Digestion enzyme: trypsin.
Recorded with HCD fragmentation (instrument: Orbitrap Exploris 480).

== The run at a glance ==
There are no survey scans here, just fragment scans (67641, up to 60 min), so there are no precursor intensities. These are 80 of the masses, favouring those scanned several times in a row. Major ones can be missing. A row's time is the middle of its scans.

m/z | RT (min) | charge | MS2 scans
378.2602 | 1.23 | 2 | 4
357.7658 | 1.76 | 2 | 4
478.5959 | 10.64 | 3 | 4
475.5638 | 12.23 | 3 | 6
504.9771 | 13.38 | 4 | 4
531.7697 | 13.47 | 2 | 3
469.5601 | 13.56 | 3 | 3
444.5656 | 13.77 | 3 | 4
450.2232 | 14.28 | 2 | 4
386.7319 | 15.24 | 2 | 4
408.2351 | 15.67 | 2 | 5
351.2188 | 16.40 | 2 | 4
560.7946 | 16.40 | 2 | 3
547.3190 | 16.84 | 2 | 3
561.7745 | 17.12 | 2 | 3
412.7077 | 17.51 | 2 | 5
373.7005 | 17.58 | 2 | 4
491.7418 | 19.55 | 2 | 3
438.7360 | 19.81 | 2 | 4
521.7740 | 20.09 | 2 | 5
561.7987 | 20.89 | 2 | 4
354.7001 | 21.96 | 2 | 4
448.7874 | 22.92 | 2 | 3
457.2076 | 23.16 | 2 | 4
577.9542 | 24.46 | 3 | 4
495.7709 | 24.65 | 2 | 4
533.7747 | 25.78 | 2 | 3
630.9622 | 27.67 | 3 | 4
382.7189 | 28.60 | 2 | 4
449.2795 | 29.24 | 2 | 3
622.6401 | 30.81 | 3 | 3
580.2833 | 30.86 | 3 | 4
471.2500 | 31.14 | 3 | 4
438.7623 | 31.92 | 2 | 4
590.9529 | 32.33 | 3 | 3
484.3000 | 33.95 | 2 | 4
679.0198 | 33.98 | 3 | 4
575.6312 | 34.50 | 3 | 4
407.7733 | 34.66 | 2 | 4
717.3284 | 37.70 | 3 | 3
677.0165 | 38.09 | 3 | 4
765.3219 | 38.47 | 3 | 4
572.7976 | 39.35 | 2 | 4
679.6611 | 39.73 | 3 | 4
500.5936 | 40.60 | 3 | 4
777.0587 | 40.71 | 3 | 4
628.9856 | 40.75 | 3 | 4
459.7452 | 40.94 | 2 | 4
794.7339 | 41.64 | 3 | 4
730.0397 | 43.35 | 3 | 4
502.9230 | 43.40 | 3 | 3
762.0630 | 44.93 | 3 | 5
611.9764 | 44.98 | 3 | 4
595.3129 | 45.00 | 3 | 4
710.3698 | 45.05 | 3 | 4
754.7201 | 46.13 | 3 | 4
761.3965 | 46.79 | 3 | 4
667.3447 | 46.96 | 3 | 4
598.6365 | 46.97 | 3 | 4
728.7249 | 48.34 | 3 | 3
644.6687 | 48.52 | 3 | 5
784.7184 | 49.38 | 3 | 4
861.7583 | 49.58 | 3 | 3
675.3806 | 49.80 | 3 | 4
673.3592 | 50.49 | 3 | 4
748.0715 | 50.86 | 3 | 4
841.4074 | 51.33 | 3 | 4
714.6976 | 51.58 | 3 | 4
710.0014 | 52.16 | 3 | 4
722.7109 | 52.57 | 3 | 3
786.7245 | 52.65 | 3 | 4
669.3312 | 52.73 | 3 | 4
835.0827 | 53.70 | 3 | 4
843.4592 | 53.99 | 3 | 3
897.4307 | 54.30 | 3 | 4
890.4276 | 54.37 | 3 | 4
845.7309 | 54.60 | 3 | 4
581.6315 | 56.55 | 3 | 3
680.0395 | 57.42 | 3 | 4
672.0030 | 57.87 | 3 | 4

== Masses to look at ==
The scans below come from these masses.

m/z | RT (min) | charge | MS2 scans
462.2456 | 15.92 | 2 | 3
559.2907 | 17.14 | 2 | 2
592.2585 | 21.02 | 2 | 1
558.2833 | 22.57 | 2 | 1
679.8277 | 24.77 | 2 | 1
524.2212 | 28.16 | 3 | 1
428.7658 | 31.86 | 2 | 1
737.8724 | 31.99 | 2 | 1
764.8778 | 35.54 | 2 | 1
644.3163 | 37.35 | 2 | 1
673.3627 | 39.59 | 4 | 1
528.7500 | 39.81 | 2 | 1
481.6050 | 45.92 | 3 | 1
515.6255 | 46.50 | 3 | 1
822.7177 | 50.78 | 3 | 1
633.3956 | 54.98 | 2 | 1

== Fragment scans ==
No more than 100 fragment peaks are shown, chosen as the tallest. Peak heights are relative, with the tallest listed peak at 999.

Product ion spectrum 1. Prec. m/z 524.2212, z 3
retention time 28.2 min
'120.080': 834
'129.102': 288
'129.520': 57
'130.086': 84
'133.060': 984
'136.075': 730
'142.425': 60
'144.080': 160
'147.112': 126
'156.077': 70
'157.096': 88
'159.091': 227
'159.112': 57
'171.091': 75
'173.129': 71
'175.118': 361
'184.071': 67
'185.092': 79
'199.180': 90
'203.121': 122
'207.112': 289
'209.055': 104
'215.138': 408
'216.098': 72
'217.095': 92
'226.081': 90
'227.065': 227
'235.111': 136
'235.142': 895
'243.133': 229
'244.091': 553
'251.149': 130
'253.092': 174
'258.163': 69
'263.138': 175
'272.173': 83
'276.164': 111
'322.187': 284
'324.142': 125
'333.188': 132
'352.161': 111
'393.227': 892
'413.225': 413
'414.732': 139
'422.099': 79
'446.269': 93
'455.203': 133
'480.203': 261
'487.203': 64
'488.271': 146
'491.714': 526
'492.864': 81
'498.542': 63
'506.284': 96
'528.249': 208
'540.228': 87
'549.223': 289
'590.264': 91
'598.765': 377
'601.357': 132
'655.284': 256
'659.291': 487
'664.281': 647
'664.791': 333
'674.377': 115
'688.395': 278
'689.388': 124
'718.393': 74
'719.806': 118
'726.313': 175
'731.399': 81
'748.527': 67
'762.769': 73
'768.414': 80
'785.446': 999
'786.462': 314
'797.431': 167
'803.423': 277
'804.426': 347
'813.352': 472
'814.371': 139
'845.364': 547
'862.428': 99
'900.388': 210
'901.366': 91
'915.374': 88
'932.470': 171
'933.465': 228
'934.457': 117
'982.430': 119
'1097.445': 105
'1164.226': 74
ID: DQMVDHWMDHTR (confidence 0.99)
Fragment matches:
175.118: y1
276.164: y2
413.225: y3
207.112: y3^2
528.249: y4
659.291: y5
845.364: y6
982.430: y7
491.714: y7^2
1097.445: y8
549.223: y8^2
598.765: y9^2
664.281: y10^2
244.091: b2
540.228: y8-H2O^2
655.284: y10-H2O^2
719.806: y11-NH3^2
226.081: b2-H2O
227.065: b2-NH3
216.098: a2
352.161: internal VDH
159.091: imm. W

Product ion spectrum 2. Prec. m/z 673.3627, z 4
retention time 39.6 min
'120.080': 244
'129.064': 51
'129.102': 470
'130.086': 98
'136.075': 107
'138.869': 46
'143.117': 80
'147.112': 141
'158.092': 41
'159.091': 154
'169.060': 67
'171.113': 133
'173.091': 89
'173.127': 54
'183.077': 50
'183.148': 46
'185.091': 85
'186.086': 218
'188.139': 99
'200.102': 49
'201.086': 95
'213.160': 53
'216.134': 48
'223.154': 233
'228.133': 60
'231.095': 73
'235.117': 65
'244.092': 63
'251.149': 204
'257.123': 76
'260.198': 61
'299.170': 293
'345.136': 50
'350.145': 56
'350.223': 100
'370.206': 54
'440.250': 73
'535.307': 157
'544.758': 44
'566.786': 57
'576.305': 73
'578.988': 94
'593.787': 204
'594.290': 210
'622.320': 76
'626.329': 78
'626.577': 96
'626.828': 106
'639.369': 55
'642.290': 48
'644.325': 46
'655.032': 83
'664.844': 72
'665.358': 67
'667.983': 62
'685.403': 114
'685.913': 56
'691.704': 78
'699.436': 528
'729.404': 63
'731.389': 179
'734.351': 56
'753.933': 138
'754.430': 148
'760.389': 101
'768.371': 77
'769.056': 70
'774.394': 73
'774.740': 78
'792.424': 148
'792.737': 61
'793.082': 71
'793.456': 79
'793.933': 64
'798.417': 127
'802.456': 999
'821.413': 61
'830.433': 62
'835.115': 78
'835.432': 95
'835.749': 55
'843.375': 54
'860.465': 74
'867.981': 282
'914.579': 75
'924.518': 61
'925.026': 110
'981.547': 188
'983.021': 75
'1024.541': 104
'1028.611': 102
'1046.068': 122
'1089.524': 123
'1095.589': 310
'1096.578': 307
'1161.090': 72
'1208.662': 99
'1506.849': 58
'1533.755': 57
ID: LGQAETENLMPHDLINSKPISAAIK (confidence 0.99)
Fragment matches:
147.112: y1
260.198: y2
699.436: y7
350.223: y7^2
914.579: y9
1028.611: y10
685.403: y13^2
1506.849: y14
753.933: y14^2
802.456: y15^2
535.307: y15^3
867.981: y16^2
578.988: y16^3
924.518: y17^2
981.547: y18^2
1046.068: y19^2
1096.578: y20^2
731.389: y20^3
1161.090: y21^2
774.394: y21^3
171.113: b2
299.170: b3
370.206: b4
843.375: b8
129.102: y1-H2O
130.086: y1-NH3
793.456: y15-H2O^2
793.933: y15-NH3^2
143.117: a2
158.092: internal GQ-CO
173.091: internal AE-CO
183.077: internal AE-H2O
186.086: internal GQ
188.139: internal SK-CO
200.102: internal QA
201.086: internal AE
216.134: internal SK
228.133: internal NL
231.095: internal ET
235.117: internal PH
244.092: internal EN
257.123: internal GQA
345.136: internal TEN
350.145: internal PHD
440.250: internal PISAA
754.430: y14^2 M+1
925.026: y17^2 M+1

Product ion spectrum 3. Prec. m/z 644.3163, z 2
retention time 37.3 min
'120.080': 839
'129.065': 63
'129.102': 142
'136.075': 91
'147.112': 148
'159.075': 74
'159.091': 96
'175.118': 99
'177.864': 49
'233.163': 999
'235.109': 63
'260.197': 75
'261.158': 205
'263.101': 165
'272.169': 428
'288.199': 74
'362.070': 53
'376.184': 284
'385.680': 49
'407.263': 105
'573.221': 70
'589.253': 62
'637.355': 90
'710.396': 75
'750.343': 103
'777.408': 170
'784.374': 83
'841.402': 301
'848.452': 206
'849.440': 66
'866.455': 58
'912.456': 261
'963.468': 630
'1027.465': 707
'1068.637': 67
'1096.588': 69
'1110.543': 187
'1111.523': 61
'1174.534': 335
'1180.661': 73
ID: IFDAGM[Oxidation]TEFLK (confidence 0.99)
Fragment matches:
147.112: y1
260.197: y2
407.263: y3
637.355: y5
784.374: y6
841.402: y7
912.456: y8
1027.465: y9
1174.534: y10
261.158: b2
376.184: b3
129.102: y1-H2O
777.408: y7-CH4SO
963.468: y9-CH4SO
1110.543: y10-CH4SO
233.163: a2
129.065: internal AG
263.101: internal FD
120.080: imm. F

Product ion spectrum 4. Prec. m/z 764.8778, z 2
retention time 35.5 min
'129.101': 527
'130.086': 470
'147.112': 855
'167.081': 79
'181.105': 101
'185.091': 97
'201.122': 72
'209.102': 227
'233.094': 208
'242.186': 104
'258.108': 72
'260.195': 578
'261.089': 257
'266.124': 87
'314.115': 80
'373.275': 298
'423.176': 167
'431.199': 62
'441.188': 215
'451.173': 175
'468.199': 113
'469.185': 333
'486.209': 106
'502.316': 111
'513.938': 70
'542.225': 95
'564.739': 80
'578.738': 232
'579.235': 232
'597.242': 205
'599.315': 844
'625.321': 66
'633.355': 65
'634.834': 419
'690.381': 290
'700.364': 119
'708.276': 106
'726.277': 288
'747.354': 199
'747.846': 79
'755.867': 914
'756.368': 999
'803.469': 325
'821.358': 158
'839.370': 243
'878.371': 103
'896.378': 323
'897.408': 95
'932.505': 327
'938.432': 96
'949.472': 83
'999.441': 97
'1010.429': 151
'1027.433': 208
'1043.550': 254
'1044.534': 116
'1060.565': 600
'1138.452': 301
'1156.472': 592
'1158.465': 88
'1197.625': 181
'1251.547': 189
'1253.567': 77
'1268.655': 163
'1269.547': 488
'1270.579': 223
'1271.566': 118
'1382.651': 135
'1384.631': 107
ID: EMAHQELGMELLK (confidence 0.99)
Fragment matches:
147.112: y1
260.195: y2
373.275: y3
502.316: y4
633.355: y5
690.381: y6
803.469: y7
932.505: y8
1060.565: y9
1197.625: y10
599.315: y10^2
1268.655: y11
634.834: y11^2
261.089: b2
469.185: b4
597.242: b5
726.277: b6
839.370: b7
896.378: b8
1027.433: b9
1156.472: b10
578.738: b10^2
1269.547: b11
1382.651: b12
129.101: y1-H2O
130.086: y1-NH3
242.186: y2-H2O
1043.550: y9-NH3
314.115: b3-H2O
451.173: b4-H2O
579.235: b5-H2O
708.276: b6-H2O
821.358: b7-H2O
878.371: b8-H2O
1138.452: b10-H2O
1251.547: b11-H2O
233.094: a2
441.188: a4
755.867: p-H2O^2
756.368: p-NH3^2
181.105: internal AH-CO
209.102: internal AH
258.108: internal QE
266.124: internal HQ
468.199: internal MAHQ

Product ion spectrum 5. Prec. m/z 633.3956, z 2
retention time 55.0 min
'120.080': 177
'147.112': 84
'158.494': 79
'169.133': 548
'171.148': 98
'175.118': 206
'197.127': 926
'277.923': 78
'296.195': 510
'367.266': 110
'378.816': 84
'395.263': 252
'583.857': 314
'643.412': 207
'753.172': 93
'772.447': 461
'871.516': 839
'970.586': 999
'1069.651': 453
ID: VPVVVEIILER (confidence 0.99)
Fragment matches:
175.118: y1
643.412: y5
772.447: y6
871.516: y7
970.586: y8
1069.651: y9
583.857: y10^2
197.127: b2
296.195: b3
395.263: b4
169.133: a2
367.266: a4

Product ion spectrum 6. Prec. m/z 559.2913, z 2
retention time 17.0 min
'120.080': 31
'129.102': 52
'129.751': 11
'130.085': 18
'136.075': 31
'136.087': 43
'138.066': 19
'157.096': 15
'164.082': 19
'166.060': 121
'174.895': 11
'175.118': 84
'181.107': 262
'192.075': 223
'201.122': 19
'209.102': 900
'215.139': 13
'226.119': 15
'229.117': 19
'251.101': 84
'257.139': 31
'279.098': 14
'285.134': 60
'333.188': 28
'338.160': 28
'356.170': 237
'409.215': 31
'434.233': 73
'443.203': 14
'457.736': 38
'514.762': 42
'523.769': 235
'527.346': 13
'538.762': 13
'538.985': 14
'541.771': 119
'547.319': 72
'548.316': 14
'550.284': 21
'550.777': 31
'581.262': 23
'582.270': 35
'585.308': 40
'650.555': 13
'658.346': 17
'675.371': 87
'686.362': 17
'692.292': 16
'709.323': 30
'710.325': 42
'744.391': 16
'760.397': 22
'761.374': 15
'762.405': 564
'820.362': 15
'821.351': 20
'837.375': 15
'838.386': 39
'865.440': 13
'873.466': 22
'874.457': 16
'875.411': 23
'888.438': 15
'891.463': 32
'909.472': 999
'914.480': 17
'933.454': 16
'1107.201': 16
ID: AHFSQLTSAR (confidence 0.99)
Fragment matches:
175.118: y1
333.188: y3
434.233: y4
547.319: y5
675.371: y6
762.405: y7
909.472: y8
523.769: y9^2
209.102: b2
356.170: b3
443.203: b4
658.346: y6-NH3
744.391: y7-H2O
891.463: y8-H2O
514.762: y9-H2O^2
338.160: b3-H2O
181.107: a2
550.284: p-H2O^2
550.777: p-NH3^2
215.139: internal LT
257.139: internal HF-CO
285.134: internal HF
120.080: imm. F

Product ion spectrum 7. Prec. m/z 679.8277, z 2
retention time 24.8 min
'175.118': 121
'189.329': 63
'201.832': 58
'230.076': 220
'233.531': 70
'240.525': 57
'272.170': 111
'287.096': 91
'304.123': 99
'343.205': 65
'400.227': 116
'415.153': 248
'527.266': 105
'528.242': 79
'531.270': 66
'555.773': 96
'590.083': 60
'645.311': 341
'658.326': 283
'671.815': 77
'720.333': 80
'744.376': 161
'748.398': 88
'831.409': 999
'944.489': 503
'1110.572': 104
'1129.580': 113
ID: NDGQISVNMGAPR (confidence 0.99)
Fragment matches:
175.118: y1
272.170: y2
343.205: y3
400.227: y4
531.270: y5
645.311: y6
744.376: y7
831.409: y8
944.489: y9
1129.580: y11
230.076: b2
287.096: b3
415.153: b4
528.242: b5

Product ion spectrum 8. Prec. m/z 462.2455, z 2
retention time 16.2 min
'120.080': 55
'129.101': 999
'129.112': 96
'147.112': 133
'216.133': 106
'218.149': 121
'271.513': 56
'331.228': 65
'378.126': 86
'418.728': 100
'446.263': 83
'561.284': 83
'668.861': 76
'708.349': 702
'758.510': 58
ID: SKFDDLAK (confidence 0.99)
Fragment matches:
147.112: y1
218.149: y2
331.228: y3
446.263: y4
561.284: y5
708.349: y6
418.728: y7^2
216.133: b2
129.101: y1-H2O
378.126: internal FDD
120.080: imm. F

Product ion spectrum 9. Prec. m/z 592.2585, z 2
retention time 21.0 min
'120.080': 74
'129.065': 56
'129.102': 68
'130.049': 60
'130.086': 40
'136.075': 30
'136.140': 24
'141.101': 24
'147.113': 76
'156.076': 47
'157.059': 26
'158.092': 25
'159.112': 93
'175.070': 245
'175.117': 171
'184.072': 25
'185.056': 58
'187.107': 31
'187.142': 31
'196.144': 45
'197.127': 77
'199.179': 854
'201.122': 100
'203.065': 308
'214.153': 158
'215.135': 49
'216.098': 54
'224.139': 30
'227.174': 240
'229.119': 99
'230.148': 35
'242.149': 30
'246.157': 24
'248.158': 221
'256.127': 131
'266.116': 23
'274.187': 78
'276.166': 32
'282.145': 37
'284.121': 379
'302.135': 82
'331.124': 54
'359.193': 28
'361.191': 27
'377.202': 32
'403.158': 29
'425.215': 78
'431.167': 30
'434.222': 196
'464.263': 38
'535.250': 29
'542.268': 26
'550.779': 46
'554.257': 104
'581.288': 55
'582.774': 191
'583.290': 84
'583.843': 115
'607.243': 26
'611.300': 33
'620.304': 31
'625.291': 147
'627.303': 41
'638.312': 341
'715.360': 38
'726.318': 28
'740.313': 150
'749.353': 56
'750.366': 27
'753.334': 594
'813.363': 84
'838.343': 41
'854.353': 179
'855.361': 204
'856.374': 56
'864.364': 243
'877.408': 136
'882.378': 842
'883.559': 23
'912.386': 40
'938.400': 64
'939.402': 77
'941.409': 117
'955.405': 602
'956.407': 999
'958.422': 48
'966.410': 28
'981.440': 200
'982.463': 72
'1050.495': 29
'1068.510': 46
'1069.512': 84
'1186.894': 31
ID: DSVEDGFGETK (confidence 0.99)
Fragment matches:
147.113: y1
248.158: y2
377.202: y3
434.222: y4
581.288: y5
638.312: y6
753.334: y7
882.378: y8
981.440: y9
203.065: b2
302.135: b3
431.167: b4
129.102: y1-H2O
130.086: y1-NH3
230.148: y2-H2O
359.193: y3-H2O
282.145: y5-H2O^2
620.304: y6-H2O
864.364: y8-H2O
185.056: b2-H2O
284.121: b3-H2O
175.070: a2
120.080: imm. F

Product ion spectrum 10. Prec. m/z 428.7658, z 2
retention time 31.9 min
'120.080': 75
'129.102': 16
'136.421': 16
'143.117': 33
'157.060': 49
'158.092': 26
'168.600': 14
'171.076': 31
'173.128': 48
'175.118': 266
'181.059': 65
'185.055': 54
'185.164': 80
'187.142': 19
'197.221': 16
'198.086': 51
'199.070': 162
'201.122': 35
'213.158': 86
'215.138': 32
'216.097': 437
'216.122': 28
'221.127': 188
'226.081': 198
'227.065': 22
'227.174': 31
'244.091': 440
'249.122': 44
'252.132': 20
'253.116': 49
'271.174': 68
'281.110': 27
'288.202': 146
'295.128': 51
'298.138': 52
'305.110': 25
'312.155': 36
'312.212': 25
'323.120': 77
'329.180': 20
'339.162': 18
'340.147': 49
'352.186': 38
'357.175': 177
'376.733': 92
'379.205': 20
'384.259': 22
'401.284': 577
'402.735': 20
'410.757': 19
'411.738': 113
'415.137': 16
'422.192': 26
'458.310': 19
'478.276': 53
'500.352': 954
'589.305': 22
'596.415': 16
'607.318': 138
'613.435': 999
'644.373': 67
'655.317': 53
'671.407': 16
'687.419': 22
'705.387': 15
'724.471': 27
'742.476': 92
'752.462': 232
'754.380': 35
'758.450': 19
ID: NELVILR (confidence 0.99)
Fragment matches:
175.118: y1
288.202: y2
401.284: y3
500.352: y4
613.435: y5
742.476: y6
244.091: b2
357.175: b3
158.092: y1-NH3
271.174: y2-NH3
384.259: y3-NH3
596.415: y5-NH3
724.471: y6-H2O
226.081: b2-H2O
227.065: b2-NH3
339.162: b3-H2O
340.147: b3-NH3
216.097: a2
329.180: a3
185.164: internal LV-CO
213.158: internal LV
227.174: internal IL

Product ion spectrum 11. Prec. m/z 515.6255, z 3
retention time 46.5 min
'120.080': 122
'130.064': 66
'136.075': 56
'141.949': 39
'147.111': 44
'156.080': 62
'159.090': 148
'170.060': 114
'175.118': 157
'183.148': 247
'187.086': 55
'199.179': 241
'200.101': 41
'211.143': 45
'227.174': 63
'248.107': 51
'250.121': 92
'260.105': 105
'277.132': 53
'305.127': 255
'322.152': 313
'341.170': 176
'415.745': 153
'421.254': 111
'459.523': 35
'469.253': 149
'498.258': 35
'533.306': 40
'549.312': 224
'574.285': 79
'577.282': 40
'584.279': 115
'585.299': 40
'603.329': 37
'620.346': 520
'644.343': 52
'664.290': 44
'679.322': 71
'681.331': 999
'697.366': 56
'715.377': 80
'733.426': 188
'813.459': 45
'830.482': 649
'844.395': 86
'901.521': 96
ID: LLGTMQAPIAQFVR (confidence 0.99)
Fragment matches:
175.118: y1
421.254: y3
549.312: y4
620.346: y5
733.426: y6
830.482: y7
415.745: y7^2
901.521: y8
227.174: b2
644.343: b6
715.377: b7
603.329: y5-NH3
813.459: y7-NH3
697.366: b7-H2O
199.179: a2
183.148: internal PI-CO
200.101: internal QA
211.143: internal PI
260.105: internal MQ
120.080: imm. F

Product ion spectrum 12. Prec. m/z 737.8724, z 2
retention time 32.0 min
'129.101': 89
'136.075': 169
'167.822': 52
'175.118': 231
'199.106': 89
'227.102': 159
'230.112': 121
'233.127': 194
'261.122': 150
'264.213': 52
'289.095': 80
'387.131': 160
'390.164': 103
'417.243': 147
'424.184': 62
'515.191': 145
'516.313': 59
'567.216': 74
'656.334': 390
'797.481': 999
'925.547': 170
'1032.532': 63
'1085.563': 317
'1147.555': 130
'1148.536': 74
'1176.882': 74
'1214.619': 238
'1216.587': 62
ID: YPEC[Carbamidomethyl]QPALVIER (confidence 0.99)
Fragment matches:
175.118: y1
417.243: y3
516.313: y4
797.481: y7
925.547: y8
1085.563: y9
1214.619: y10
656.334: y11^2
261.122: b2
390.164: b3
233.127: a2
199.106: internal PE-CO
227.102: internal PE
289.095: internal C[Carbamidomethyl]Q
387.131: internal PEC[Carbamidomethyl]
515.191: internal PEC[Carbamidomethyl]Q
136.075: imm. Y

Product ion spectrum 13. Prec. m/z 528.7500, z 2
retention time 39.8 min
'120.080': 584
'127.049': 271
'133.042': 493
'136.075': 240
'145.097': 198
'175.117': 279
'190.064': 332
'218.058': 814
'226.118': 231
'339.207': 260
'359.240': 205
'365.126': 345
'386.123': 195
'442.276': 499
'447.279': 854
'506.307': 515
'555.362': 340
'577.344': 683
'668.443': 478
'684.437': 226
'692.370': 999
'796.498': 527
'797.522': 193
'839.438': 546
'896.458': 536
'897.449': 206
ID: C[Carbamidomethyl]GFDAFALR (confidence 0.99)
Fragment matches:
175.117: y1
359.240: y3
506.307: y4
577.344: y5
692.370: y6
839.438: y7
896.458: y8
218.058: b2
365.126: b3
133.042: a1
190.064: a2
120.080: imm. F

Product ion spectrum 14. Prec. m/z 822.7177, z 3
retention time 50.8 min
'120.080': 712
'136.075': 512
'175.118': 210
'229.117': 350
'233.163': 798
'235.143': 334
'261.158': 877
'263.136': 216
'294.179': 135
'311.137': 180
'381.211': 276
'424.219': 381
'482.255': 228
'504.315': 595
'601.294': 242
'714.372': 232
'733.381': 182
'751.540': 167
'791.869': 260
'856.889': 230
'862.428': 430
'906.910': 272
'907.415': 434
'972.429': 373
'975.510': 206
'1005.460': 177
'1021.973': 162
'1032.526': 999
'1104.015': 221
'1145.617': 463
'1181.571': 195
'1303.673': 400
ID: LFYVMTEADNTGC[Carbamidomethyl]HLIGYFSK (confidence 0.90)
Fragment matches:
381.211: y3
601.294: y5
714.372: y6
1181.571: y10
791.869: y14^2
906.910: y16^2
972.429: y17^2
1021.973: y18^2
261.158: b2
424.219: b3
233.163: a2
235.143: internal YV-CO
263.136: internal YV
311.137: internal FY
120.080: imm. F
136.075: imm. Y
907.415: y16^2 M+1

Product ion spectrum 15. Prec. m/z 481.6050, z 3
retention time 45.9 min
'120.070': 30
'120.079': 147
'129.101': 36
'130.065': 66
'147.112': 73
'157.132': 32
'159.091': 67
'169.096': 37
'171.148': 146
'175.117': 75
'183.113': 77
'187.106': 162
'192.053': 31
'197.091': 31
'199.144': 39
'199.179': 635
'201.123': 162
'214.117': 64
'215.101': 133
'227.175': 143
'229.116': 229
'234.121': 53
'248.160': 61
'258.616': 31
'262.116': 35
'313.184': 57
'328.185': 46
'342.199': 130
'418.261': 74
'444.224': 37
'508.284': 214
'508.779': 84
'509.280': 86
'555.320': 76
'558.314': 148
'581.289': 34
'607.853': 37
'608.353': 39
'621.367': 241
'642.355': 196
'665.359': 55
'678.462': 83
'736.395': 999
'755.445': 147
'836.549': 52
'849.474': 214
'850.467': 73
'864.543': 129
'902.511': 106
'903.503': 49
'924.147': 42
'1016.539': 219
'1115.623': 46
ID: LDVVNFLSHGITK (confidence 0.99)
Fragment matches:
147.112: y1
248.160: y2
418.261: y4
555.320: y5
642.355: y6
755.445: y7
902.511: y8
1016.539: y9
508.779: y9^2
1115.623: y10
558.314: y10^2
607.853: y11^2
665.359: y12^2
229.116: b2
328.185: b3
129.101: y1-H2O
201.123: a2
313.184: internal VVN
120.079: imm. F
509.280: y9^2 M+1
608.353: y11^2 M+1

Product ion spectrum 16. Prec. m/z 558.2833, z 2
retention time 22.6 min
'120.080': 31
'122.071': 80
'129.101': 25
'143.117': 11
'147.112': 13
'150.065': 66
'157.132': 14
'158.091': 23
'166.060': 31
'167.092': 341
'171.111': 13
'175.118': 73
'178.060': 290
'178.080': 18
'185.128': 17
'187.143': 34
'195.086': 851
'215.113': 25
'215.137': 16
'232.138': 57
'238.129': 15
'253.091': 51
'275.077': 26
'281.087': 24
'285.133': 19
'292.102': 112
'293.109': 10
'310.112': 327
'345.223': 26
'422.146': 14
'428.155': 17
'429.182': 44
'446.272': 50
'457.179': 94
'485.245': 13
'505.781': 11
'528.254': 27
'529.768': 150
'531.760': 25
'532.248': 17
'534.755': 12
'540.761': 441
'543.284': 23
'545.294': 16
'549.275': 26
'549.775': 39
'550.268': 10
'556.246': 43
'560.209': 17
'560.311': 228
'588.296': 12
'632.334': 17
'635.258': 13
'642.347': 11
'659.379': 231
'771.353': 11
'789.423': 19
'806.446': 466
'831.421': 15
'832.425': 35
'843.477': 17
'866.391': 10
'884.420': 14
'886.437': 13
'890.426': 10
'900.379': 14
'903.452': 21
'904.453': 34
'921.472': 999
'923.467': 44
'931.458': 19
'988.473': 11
ID: GHDFVNTIGR (confidence 0.99)
Fragment matches:
175.118: y1
232.138: y2
345.223: y3
446.272: y4
560.311: y5
659.379: y6
806.446: y7
921.472: y8
529.768: y9^2
195.086: b2
310.112: b3
457.179: b4
556.246: b5
884.420: b8
158.091: y1-NH3
215.113: y2-NH3
543.284: y5-NH3
642.347: y6-NH3
789.423: y7-NH3
904.453: y8-NH3
292.102: b3-H2O
167.092: a2
429.182: a4
528.254: a5
549.275: p-H2O^2
143.117: internal IG-CO
171.111: internal IG
187.143: internal TI-CO
215.137: internal TI
253.091: internal HD
120.080: imm. F

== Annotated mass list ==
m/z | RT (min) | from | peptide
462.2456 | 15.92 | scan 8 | SKFDDLAK
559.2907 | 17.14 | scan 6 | AHFSQLTSAR
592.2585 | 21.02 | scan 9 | DSVEDGFGETK
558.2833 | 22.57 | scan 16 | GHDFVNTIGR
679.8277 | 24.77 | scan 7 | NDGQISVNMGAPR
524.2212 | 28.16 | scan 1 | DQMVDHWMDHTR
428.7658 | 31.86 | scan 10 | NELVILR
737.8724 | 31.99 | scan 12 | YPEC[Carbamidomethyl]QPALVIER
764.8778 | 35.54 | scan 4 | EMAHQELGMELLK
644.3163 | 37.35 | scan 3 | IFDAGM[Oxidation]TEFLK
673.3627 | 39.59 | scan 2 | LGQAETENLMPHDLINSKPISAAIK
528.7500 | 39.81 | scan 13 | C[Carbamidomethyl]GFDAFALR
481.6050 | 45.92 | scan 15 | LDVVNFLSHGITK
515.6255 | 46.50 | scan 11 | LLGTMQAPIAQFVR
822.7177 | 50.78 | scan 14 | LFYVMTEADNTGC[Carbamidomethyl]HLIGYFSK
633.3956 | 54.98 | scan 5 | VPVVVEIILER